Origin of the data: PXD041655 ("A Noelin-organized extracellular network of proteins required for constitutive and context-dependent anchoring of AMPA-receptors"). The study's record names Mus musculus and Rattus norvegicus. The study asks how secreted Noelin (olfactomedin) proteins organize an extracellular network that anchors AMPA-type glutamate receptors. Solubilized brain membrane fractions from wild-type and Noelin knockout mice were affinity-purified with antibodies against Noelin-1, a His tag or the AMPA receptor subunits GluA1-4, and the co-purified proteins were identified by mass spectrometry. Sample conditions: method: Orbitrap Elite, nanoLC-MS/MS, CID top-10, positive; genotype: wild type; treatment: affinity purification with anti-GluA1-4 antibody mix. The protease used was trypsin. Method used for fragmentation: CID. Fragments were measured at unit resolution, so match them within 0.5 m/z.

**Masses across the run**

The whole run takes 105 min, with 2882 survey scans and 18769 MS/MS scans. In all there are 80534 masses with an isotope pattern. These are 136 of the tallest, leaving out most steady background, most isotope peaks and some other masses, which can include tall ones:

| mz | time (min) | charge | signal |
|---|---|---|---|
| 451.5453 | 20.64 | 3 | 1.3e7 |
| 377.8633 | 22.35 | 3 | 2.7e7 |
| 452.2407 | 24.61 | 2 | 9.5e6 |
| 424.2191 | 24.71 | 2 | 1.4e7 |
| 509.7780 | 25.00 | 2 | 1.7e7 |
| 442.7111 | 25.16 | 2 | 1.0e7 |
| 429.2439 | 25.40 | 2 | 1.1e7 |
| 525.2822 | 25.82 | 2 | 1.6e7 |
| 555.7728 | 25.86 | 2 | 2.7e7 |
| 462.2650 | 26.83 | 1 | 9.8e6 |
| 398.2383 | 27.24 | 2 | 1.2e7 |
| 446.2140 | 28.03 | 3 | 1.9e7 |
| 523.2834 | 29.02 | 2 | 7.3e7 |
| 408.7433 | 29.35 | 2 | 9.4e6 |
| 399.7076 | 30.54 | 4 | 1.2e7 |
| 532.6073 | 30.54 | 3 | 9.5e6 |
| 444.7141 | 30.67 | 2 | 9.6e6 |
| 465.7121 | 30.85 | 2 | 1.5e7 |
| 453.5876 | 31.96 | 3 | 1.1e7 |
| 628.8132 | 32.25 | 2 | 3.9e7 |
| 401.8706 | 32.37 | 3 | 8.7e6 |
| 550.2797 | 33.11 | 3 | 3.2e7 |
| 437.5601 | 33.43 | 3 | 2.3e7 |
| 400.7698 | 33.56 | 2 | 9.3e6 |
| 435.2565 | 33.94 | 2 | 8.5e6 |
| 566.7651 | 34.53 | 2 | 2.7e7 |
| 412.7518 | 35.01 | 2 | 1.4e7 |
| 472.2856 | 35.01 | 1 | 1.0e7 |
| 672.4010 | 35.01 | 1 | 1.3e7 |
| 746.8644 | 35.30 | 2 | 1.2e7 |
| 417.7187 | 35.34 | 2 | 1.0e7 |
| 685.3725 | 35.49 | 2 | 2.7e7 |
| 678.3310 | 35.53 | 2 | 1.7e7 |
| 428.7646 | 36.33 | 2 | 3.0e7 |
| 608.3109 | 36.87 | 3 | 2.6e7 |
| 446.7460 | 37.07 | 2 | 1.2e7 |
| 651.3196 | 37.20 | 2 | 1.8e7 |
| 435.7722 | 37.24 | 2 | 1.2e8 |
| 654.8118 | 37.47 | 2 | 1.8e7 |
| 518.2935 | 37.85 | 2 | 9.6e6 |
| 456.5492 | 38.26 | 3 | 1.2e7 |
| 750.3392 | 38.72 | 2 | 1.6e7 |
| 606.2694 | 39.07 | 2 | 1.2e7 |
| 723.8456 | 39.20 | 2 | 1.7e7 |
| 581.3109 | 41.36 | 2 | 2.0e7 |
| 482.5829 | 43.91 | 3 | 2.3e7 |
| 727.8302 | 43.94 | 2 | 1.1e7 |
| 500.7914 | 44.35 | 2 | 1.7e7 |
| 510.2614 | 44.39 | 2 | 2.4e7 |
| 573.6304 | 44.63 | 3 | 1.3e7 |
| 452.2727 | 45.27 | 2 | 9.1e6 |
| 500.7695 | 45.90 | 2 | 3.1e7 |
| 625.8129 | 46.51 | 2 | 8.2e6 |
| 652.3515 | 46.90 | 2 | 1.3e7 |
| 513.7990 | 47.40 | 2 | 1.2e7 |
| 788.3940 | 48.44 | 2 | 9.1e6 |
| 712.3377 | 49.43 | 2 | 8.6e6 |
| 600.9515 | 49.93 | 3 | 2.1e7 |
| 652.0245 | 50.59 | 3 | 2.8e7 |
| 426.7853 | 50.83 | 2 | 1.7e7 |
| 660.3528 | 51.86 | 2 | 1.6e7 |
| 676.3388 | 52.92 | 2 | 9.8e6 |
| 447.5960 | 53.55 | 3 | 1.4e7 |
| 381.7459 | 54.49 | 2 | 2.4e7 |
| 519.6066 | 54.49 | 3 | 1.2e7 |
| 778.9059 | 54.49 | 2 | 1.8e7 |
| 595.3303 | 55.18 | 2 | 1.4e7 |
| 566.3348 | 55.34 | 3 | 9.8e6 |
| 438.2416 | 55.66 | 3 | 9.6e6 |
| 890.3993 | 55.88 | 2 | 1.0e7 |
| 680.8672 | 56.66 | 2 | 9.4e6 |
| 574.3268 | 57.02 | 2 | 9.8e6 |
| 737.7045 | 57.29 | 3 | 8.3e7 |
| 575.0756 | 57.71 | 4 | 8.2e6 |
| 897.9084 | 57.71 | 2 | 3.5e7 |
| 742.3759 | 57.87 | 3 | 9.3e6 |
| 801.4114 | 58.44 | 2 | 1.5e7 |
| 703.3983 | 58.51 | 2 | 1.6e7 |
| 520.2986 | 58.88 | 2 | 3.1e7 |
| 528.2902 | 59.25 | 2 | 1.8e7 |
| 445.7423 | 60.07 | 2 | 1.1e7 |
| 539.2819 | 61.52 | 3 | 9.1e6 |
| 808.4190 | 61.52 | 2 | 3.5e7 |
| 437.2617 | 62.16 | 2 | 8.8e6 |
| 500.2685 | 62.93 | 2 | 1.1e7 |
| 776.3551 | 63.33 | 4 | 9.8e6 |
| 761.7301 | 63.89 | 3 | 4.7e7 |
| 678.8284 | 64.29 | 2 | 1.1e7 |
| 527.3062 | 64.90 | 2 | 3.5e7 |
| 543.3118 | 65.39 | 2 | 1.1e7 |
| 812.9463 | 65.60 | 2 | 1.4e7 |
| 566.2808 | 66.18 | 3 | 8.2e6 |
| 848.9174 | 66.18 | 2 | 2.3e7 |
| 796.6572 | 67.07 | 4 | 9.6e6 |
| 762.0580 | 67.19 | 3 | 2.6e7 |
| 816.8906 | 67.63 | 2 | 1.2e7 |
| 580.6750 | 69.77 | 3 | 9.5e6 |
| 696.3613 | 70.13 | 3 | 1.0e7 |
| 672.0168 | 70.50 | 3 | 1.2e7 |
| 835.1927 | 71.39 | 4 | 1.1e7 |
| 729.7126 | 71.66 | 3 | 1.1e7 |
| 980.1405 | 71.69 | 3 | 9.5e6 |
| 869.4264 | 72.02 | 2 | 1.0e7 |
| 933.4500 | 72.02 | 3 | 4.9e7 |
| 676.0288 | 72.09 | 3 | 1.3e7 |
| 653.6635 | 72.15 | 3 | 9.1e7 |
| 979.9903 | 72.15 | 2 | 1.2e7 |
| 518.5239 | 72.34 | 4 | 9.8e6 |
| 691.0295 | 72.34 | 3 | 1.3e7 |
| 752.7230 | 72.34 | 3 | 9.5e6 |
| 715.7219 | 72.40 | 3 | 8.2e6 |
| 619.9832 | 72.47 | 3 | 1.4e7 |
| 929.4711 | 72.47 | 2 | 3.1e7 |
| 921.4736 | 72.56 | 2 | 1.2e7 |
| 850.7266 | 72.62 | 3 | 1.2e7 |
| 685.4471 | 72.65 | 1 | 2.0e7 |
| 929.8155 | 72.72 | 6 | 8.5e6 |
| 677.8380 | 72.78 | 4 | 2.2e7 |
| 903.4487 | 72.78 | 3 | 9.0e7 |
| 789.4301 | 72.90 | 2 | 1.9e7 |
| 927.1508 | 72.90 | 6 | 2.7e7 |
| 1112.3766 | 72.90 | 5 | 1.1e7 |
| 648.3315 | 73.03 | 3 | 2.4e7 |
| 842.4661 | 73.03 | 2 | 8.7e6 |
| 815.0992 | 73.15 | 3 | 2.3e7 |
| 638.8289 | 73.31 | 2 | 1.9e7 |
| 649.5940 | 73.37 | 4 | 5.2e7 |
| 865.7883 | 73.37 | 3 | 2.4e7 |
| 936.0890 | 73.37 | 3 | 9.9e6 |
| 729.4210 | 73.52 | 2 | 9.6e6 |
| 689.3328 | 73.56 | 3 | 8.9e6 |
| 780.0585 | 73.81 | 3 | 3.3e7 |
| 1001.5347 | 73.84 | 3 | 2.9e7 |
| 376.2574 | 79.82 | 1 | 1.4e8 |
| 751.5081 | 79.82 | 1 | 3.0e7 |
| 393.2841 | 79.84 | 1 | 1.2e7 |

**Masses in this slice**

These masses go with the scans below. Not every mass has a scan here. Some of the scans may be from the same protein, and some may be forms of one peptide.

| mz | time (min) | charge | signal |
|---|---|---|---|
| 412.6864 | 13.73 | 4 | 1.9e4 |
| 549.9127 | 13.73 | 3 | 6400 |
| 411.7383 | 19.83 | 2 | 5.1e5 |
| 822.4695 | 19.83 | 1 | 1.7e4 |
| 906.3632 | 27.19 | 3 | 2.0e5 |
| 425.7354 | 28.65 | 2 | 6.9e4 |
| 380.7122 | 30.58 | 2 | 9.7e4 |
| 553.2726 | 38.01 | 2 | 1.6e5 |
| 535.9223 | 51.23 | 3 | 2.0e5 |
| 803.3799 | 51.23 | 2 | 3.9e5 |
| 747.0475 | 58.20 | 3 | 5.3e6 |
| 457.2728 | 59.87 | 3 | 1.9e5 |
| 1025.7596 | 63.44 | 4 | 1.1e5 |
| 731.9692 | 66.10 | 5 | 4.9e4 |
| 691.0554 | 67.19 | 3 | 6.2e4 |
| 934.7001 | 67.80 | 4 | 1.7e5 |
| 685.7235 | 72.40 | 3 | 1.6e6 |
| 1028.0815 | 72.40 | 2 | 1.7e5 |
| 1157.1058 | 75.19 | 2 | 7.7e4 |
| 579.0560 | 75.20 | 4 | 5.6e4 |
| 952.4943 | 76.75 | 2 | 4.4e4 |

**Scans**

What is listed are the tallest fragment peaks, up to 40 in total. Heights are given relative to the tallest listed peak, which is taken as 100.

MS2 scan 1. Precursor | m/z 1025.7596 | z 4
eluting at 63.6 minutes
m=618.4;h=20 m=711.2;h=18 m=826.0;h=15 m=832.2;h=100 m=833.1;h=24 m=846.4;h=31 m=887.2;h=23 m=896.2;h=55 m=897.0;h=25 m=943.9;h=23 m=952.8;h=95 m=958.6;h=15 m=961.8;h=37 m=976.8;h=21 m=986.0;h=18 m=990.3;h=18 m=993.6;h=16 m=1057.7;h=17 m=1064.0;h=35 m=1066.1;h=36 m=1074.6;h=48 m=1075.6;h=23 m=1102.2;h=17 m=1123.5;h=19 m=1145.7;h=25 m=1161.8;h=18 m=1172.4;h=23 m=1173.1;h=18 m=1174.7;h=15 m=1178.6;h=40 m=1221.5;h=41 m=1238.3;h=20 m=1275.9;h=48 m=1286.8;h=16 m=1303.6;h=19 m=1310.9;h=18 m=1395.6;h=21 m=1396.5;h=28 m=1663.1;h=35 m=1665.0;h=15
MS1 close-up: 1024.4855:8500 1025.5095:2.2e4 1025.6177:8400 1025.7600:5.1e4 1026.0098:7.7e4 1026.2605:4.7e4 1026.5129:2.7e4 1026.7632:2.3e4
Proposed peptide: GSYMEVEDNRSQVETEDLILKPGVVHVIDIDRGEEK isolated at M+1 (confidence 85%)
From: Aquaporin-4 (Aqp4, P55088)
Annotation:
* 618.4 = y5
* 846.4 = y7
* 961.8 = y8
* 1074.6 = y9
* 1310.9 = y11
* 1663.1 = y15
* 832.2 = y15^2
* 952.8 = y17^2
* 1066.1 = y19^2
* 711.2 = y19^3
* 1123.5 = y20^2
* 1238.3 = y22^2
* 826.0 = y22^3
* 1064.0 = y28^3
* 1102.2 = y29^3
* 1396.5 = b12
* 1395.6 = b25^2
* 896.2 = y16^2 or y24-18^3
* 1075.6 = y9+i

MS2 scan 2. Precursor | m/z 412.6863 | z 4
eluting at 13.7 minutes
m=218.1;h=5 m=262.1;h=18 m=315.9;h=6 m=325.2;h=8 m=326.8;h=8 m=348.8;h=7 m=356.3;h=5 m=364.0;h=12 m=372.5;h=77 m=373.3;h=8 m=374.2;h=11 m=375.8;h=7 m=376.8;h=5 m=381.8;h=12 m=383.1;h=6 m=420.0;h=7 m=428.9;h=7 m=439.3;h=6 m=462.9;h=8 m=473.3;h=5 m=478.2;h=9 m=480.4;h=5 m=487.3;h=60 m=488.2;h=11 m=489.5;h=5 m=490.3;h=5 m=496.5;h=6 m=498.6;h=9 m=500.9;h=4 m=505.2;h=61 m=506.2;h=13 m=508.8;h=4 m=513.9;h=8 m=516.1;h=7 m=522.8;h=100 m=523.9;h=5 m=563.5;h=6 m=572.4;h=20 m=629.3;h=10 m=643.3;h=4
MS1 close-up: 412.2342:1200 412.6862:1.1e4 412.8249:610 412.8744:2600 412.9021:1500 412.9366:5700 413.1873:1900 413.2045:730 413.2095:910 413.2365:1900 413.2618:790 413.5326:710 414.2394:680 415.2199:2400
Proposed peptide: (pyro)-QDHC(cam)KPSHAVNESR (confidence 99%)
From: N-terminal EF-hand calcium-binding protein 2 (Necab2, Q91ZP9)
Annotation:
* 262.1 = y2
* 505.2 = y4
* 498.6 = y9^2
* 364.0 = b3
* 326.8 = b5^2
* 487.3 = b8^2
* 522.8 = b9^2
* 572.4 = b10^2
* 381.8 = b10^3
* 629.3 = b11^2
* 462.9 = b12^3
* 374.2 = y3-17
* 478.2 = b8-18^2
* 506.2 = y4+i

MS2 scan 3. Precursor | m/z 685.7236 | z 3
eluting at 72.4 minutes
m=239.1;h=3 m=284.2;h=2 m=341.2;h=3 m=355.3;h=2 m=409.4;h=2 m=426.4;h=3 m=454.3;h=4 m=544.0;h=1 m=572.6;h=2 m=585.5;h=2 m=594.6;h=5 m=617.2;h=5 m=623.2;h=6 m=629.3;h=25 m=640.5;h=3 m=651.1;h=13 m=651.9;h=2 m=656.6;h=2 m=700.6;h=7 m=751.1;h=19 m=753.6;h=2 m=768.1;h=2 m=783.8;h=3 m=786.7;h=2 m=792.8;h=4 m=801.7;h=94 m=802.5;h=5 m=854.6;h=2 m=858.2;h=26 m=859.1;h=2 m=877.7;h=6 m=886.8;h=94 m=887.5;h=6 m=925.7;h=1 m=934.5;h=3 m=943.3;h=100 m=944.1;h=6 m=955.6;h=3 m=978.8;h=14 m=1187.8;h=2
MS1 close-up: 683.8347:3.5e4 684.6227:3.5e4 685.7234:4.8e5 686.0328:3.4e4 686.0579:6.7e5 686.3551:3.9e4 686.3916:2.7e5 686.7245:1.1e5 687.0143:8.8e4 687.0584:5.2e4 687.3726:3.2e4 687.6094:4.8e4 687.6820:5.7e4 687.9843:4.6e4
Proposed peptide: VALGITTVLTMTTINTHLR (confidence 99%)
From: Gamma-aminobutyric acid receptor subunit beta-2 (Gabrb2, P63137) (or a close relative)
Annotation:
* 640.5 = y5
* 955.6 = y8
* 1187.8 = y10
* 594.6 = y10^2
* 651.1 = y11^2
* 700.6 = y12^2
* 751.1 = y13^2
* 801.7 = y14^2
* 858.2 = y15^2
* 886.8 = y16^2
* 943.3 = y17^2
* 629.3 = y17^3
* 978.8 = y18^2
* 284.2 = b3
* 341.2 = b4
* 454.3 = b5
* 877.7 = y16-18^2

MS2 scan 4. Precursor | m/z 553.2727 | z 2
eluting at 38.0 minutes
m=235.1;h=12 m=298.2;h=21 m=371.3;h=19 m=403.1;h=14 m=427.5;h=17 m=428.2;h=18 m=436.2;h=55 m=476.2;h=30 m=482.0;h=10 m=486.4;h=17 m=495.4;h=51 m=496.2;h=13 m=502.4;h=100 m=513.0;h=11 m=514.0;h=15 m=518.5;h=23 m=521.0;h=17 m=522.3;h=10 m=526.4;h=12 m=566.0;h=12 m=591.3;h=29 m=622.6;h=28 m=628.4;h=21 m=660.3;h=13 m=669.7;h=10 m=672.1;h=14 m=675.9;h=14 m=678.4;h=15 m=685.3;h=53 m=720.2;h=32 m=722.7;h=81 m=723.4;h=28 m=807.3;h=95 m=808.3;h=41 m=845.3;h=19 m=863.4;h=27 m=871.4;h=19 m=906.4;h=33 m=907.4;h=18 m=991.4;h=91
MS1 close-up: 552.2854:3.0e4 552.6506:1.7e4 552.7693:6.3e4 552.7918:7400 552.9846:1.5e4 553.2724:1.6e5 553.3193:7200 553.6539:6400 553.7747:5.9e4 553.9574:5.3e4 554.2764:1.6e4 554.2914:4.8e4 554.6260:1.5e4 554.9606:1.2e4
Proposed peptide: TPVSEDMLGR isolated at M+1 (confidence 90%)
From: V-type proton ATPase subunit B, brain isoform (Atp6v1b2, P62814) (or a close relative)
Annotation:
* 476.2 = y4
* 591.3 = y5
* 720.2 = y6
* 807.3 = y7
* 906.4 = y8
* 502.4 = y9^2
* 298.2 = b3
* 808.3 = y7+i
* 907.4 = y8+i

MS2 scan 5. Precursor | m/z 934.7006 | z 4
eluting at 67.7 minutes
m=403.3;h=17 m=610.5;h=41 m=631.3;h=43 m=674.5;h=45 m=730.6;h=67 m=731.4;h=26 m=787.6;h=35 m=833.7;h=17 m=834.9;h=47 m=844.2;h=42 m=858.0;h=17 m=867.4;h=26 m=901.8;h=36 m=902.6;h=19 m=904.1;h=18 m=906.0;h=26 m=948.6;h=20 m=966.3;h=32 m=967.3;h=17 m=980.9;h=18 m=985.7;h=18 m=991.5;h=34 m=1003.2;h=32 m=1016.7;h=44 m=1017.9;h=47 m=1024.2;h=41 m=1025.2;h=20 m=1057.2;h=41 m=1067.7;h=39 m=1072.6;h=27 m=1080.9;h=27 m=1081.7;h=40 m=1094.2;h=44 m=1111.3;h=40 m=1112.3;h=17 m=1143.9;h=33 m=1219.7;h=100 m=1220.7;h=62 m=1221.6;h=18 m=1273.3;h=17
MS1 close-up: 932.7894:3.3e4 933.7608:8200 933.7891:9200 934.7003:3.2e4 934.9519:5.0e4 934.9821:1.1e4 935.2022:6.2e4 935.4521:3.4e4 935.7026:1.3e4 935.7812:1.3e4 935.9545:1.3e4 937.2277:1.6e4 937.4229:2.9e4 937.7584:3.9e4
Proposed peptide: no confident match

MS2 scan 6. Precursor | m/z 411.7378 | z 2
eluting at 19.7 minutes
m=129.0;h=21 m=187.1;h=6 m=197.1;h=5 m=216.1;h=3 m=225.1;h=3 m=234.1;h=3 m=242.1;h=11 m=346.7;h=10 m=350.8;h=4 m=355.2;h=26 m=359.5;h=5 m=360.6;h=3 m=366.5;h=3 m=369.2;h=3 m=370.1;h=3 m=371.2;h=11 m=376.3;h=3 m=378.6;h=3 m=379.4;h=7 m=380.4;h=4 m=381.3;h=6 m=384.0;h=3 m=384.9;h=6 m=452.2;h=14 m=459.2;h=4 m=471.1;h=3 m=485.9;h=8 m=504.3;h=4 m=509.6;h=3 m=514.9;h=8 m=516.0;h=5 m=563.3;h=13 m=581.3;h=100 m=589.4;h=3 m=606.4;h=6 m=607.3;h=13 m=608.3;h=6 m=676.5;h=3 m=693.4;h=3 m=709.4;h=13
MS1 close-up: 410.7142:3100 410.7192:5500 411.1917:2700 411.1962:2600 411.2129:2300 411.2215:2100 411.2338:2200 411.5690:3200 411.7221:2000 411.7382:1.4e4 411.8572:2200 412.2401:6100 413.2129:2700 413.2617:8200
Proposed peptide: LKEAFSK (confidence 99%)
From: Aquaporin-4 (Aqp4, P55088)
Annotation:
* 234.1 = y2
* 381.3 = y3
* 452.2 = y4
* 581.3 = y5
* 709.4 = y6
* 355.2 = y6^2
* 242.1 = b2
* 371.2 = b3
* 589.4 = b5
* 676.5 = b6
* 216.1 = y2-18
* 563.3 = y5-18
* 225.1 = b2-17

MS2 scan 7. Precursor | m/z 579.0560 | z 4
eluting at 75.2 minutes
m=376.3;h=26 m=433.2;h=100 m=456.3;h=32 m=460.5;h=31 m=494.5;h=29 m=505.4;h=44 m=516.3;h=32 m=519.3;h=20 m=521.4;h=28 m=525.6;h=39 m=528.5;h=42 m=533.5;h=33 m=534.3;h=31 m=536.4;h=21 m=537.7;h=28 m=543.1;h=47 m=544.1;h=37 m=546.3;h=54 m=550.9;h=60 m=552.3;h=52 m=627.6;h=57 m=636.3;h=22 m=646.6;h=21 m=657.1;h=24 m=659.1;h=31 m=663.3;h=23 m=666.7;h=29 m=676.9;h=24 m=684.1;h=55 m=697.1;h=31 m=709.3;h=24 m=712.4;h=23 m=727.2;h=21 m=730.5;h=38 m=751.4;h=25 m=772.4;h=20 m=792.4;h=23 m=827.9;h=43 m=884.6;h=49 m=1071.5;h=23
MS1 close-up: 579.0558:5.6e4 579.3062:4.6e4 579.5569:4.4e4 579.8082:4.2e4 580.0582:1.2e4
Proposed peptide: DGADIHSDLFISIAQAILGGTAK (confidence 90%)
From: DnaJ homolog subfamily A member 3, mitochondrial (Dnaja3, Q99M87)
Annotation:
* 376.3 = y4
* 433.2 = y5
* 546.3 = y6
* 730.5 = y8
* 1071.5 = b10
* 536.4 = b10^2
* 636.3 = b12^2
* 792.4 = b15^2
* 827.9 = b16^2
* 884.6 = b17^2
* 712.4 = y8-18

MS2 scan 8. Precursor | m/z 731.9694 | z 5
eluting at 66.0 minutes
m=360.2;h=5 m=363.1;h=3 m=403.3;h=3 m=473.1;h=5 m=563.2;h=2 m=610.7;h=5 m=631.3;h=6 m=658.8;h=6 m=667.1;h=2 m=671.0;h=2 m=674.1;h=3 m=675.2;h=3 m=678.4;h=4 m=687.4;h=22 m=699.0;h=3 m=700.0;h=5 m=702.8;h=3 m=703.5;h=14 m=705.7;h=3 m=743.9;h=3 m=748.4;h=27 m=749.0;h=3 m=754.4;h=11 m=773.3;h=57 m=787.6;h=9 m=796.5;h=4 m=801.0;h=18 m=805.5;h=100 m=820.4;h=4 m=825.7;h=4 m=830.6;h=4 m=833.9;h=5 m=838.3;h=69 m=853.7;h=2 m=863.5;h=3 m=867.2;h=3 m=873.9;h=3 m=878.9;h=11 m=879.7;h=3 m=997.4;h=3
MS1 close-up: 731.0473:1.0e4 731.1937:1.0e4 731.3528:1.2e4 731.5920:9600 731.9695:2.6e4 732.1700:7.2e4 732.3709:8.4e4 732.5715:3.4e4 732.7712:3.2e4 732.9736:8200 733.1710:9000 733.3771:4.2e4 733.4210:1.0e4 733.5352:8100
Proposed peptide: GSYMEVEDNRSQVETEDLILKPGVVHVIDIDR (confidence 90%)
From: Aquaporin-4 (Aqp4, P55088)
Annotation:
* 403.3 = y3
* 631.3 = y5
* 787.6 = y14^2
* 754.4 = y20^3
* 796.5 = b7
* 748.4 = b13^2 or y20-18^3

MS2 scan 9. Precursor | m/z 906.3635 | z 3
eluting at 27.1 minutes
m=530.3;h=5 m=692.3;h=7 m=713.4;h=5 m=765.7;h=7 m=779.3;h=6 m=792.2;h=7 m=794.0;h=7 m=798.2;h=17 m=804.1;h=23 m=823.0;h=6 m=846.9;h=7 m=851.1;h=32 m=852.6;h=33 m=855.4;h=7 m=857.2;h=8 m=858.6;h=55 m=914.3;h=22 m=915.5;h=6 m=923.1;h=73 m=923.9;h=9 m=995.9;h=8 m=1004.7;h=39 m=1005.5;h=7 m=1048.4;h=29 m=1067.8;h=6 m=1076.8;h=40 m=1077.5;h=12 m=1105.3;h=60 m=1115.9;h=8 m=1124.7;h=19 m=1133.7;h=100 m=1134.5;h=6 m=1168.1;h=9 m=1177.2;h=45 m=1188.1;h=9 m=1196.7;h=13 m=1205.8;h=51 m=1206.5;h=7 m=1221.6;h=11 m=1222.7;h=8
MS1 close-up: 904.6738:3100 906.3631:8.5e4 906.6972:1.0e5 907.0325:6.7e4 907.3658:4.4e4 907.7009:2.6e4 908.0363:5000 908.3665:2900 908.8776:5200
Proposed peptide: not identified

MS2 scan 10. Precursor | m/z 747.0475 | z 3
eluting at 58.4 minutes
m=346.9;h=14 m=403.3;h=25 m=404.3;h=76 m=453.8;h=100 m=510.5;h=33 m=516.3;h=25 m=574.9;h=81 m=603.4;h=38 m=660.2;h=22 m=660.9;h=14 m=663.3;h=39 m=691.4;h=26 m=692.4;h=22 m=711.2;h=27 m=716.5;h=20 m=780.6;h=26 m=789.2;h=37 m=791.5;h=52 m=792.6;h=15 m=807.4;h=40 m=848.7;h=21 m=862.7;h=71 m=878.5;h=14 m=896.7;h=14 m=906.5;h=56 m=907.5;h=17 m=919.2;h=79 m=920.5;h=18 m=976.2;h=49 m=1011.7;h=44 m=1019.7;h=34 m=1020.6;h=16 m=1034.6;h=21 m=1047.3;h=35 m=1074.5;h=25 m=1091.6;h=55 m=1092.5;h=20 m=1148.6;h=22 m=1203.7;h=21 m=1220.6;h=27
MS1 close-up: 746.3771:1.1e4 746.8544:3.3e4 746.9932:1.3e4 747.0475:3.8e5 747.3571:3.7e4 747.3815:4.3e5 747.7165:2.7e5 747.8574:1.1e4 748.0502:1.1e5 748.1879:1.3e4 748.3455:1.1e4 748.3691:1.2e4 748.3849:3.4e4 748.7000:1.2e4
Proposed peptide: unassigned

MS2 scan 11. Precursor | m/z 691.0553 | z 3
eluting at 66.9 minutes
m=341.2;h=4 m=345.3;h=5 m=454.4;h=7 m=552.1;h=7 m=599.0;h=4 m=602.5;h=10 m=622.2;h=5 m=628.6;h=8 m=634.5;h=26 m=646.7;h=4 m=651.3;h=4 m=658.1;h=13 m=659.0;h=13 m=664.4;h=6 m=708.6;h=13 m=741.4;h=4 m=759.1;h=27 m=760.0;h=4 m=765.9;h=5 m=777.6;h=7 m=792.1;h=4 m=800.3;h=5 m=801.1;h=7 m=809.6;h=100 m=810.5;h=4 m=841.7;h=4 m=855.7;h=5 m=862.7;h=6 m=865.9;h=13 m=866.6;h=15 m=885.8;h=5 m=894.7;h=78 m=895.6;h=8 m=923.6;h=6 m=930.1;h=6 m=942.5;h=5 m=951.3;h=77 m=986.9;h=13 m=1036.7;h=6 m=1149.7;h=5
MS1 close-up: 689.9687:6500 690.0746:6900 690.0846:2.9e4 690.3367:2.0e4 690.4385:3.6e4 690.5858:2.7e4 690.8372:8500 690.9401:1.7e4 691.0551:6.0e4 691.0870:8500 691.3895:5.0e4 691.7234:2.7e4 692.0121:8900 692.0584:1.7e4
Against scan 3, the neutral mass is about 16.00 Da heavier. The peaks in common include that scan's b4 and b5. Moved by the same mass, divided by the ion's charge: that scan's y10^2 to 602.5, y12^2 to 708.6, y13^2 to 759.1, y14^2 to 809.6, y15^2 to 865.9.
Proposed peptide: VALGITTVLTM(ox)TTINTHLR (confidence 99%)
From: Gamma-aminobutyric acid receptor subunit beta-2 (Gabrb2, P63137) (or a close relative)
Annotation:
* 552.1 = y9^2
* 602.5 = y10^2
* 708.6 = y12^2
* 759.1 = y13^2
* 809.6 = y14^2
* 865.9 = y15^2
* 894.7 = y16^2
* 951.3 = y17^2
* 634.5 = y17^3
* 986.9 = y18^2
* 658.1 = y18^3
* 341.2 = b4
* 454.4 = b5
* 628.6 = y17-18^3 or a7

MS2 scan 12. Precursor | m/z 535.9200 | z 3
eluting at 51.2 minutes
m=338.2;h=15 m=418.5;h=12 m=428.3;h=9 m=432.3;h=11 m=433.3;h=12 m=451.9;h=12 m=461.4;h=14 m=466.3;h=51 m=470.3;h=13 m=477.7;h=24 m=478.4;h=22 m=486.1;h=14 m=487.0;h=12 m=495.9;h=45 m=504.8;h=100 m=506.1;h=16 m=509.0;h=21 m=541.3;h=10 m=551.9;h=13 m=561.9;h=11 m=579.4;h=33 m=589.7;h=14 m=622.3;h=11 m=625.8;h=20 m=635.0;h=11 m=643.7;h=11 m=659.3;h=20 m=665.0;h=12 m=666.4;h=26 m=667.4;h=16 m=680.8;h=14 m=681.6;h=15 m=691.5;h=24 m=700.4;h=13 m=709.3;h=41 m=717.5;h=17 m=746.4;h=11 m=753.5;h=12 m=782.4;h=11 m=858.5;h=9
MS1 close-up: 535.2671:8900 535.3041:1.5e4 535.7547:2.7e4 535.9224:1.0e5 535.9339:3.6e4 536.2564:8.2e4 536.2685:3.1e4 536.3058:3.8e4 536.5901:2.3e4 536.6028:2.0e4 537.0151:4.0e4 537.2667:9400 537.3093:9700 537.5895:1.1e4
Proposed peptide: STMLAYDASSIQYR (confidence 99%)
From: Gamma-aminobutyric acid receptor subunit beta-2 (Gabrb2, P63137)
Annotation:
* 338.2 = y2
* 466.3 = y3
* 579.4 = y4
* 666.4 = y5
* 753.5 = y6
* 470.3 = y8^2
* 551.9 = y9^2
* 709.3 = y12^2
* 433.3 = b4
* 782.4 = b7
* 635.0 = b12^2 or y11-18^2

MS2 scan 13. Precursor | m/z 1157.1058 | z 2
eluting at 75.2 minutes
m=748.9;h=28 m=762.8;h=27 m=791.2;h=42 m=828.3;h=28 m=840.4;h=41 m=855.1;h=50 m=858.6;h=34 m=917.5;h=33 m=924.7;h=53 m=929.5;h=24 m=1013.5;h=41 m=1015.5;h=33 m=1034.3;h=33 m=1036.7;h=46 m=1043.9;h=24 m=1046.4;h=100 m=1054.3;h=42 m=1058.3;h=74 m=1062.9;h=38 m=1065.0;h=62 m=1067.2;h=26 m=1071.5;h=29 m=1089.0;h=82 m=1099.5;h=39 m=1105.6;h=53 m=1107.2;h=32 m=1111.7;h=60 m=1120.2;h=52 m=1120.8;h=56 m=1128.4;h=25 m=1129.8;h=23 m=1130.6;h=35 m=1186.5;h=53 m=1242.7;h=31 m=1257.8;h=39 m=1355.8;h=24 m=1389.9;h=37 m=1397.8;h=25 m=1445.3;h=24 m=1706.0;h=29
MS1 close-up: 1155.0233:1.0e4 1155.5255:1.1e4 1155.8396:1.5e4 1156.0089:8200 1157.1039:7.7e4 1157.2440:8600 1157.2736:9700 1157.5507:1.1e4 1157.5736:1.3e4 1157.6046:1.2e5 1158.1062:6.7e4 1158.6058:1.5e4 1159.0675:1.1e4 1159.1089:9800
Proposed peptide: DGADIHSDLFISIAQAILGGTAK (confidence 90%)
From: DnaJ homolog subfamily A member 3, mitochondrial (Dnaja3, Q99M87)
Annotation:
* 858.6 = y9
* 929.5 = y10
* 1129.8 = y12
* 1242.7 = y13
* 1389.9 = y14
* 924.7 = b9
* 1071.5 = b10
* 828.3 = b16^2

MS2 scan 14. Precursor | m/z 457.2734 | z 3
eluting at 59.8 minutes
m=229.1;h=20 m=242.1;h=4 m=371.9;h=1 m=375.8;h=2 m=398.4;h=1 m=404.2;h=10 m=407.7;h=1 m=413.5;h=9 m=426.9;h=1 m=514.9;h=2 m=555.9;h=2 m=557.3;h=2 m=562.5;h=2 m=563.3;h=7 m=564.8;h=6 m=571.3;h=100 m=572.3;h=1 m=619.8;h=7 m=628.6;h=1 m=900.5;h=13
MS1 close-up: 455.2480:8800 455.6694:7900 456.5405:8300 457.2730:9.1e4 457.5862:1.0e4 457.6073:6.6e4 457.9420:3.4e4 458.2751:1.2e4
Proposed peptide: not identified

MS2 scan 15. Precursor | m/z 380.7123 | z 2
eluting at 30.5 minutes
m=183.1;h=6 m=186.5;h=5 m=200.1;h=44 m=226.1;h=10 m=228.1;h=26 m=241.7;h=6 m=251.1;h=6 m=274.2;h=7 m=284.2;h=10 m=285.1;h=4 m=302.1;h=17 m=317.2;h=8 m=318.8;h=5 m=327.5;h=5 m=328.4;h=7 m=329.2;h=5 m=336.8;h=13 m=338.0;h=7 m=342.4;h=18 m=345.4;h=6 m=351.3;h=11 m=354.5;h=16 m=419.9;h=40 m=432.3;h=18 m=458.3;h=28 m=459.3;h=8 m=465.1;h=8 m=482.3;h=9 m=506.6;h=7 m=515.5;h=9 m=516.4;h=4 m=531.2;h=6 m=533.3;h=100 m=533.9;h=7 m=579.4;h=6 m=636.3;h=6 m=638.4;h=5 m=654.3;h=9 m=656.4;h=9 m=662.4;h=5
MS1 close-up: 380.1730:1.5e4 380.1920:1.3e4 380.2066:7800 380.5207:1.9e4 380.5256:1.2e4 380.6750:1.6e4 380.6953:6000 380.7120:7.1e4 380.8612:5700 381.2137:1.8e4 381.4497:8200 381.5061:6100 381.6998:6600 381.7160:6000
Proposed peptide: NLTDLGK (confidence 35%)
From: Synaptosomal-associated protein 25 (Snap25, P60879), if the peptide is right
Annotation:
* 317.2 = y3
* 432.3 = y4
* 533.3 = y5
* 228.1 = b2
* 200.1 = a2

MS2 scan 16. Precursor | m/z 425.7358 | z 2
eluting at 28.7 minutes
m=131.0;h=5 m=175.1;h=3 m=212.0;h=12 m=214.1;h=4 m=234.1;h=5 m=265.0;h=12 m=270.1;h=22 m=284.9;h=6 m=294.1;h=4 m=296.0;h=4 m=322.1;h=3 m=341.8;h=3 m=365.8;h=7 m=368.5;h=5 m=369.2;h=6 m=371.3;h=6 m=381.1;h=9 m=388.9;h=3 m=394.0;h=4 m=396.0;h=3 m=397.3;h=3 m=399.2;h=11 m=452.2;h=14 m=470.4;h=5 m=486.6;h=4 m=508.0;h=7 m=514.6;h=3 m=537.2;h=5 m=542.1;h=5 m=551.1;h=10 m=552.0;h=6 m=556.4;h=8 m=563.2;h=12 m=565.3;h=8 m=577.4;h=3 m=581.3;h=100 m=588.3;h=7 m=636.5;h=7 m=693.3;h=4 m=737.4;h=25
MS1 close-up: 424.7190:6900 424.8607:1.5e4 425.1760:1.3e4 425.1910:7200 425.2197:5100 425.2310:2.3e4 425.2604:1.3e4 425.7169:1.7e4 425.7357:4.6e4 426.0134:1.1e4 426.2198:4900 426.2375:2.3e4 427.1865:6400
Relative to scan 6, the neutral mass is about 28.00 Da heavier. The peaks in common include that scan's y2, y4 and y5. Shifted by that mass, divided by the ion's charge: scan 6's b2 to 270.1, b3 to 399.2, y6 to 737.4, y6^2 to 369.2.
Proposed peptide: LK(fo)EAFSK (confidence 90%)
From: Aquaporin-4 (Aqp4, P55088)
Annotation:
* 234.1 = y2
* 452.2 = y4
* 581.3 = y5
* 737.4 = y6
* 369.2 = y6^2
* 270.1 = b2
* 399.2 = b3
* 563.2 = y5-18
* 371.3 = a3
* 381.1 = y3 or b3-18

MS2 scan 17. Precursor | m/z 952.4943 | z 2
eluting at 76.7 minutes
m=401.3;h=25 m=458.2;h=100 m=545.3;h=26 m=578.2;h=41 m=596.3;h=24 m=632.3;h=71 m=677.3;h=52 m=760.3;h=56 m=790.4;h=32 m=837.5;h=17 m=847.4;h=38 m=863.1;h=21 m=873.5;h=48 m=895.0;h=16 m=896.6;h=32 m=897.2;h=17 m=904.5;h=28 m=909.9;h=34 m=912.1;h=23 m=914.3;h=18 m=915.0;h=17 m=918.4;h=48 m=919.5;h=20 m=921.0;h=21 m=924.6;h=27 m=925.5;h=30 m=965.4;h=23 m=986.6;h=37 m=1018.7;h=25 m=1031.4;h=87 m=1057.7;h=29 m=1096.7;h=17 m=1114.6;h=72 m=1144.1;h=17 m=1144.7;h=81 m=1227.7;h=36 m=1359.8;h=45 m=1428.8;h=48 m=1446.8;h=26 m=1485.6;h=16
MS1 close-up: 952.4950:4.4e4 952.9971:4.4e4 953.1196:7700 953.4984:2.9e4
Proposed peptide: (pyro)-QTFFAVIGALLQSSGPER (confidence 99%)
From: Large ribosomal subunit protein mL44 (Mrpl44, Q9CY73)
Annotation:
* 401.3 = y3
* 458.2 = y4
* 545.3 = y5
* 632.3 = y6
* 760.3 = y7
* 873.5 = y8
* 986.6 = y9
* 1057.7 = y10
* 1114.6 = y11
* 1227.7 = y12
* 897.2 = y17^2
* 578.2 = b5
* 677.3 = b6
* 790.4 = b7
* 847.4 = b8
* 918.4 = b9
* 1031.4 = b10
* 1144.7 = b11
* 1359.8 = b13
* 1446.8 = b14
* 1096.7 = y11-18
* 837.5 = y16-18^2
* 1428.8 = b14-18
* 919.5 = b9+i

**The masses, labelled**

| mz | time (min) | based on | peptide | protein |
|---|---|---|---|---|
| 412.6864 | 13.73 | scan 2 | (pyro)-QDHC(cam)KPSHAVNESR | Necab2 |
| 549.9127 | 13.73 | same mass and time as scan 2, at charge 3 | (pyro)-QDHC(cam)KPSHAVNESR | Necab2 |
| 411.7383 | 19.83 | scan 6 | LKEAFSK | Aqp4 |
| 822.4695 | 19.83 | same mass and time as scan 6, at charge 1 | LKEAFSK | Aqp4 |
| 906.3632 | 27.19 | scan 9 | unknown | - |
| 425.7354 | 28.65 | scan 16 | LK(fo)EAFSK | Aqp4 |
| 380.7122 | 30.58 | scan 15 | NLTDLGK (only a guess) | Snap25, if the peptide is right |
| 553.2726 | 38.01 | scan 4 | TPVSEDMLGR isolated at M+1 | Atp6v1b2 (or a close relative) |
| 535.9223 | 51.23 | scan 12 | STMLAYDASSIQYR | Gabrb2 |
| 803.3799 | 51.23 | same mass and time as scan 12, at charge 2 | STMLAYDASSIQYR | Gabrb2 |
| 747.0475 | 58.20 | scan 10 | unknown | - |
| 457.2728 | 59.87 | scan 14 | unknown | - |
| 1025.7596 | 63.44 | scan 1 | GSYMEVEDNRSQVETEDLILKPGVVHVIDIDRGEEK isolated at M+1 | Aqp4 |
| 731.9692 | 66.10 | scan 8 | GSYMEVEDNRSQVETEDLILKPGVVHVIDIDR | Aqp4 |
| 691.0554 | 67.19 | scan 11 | VALGITTVLTM(ox)TTINTHLR | Gabrb2 (or a close relative) |
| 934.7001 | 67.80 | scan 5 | unknown | - |
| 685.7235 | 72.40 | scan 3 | VALGITTVLTMTTINTHLR | Gabrb2 (or a close relative) |
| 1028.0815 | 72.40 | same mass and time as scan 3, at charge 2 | VALGITTVLTMTTINTHLR | Gabrb2 (or a close relative) |
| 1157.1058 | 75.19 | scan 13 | DGADIHSDLFISIAQAILGGTAK | Dnaja3 |
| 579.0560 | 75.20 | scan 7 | DGADIHSDLFISIAQAILGGTAK | Dnaja3 |
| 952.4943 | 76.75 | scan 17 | (pyro)-QTFFAVIGALLQSSGPER | Mrpl44 |

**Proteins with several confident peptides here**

- Scans 1, 6, 8 and 16: 3 peptides of Aquaporin-4 (Aqp4, P55088). These scans cover residues 262-268 and 275-310 of its 323 residues.
- Scans 3, 11 and 12: 2 peptides of Gamma-aminobutyric acid receptor subunit beta-2 (Gabrb2, P63137). These scans cover residues 275-293 and 429-442 of its 512 residues. 1 of the peptides could also come from a close relative.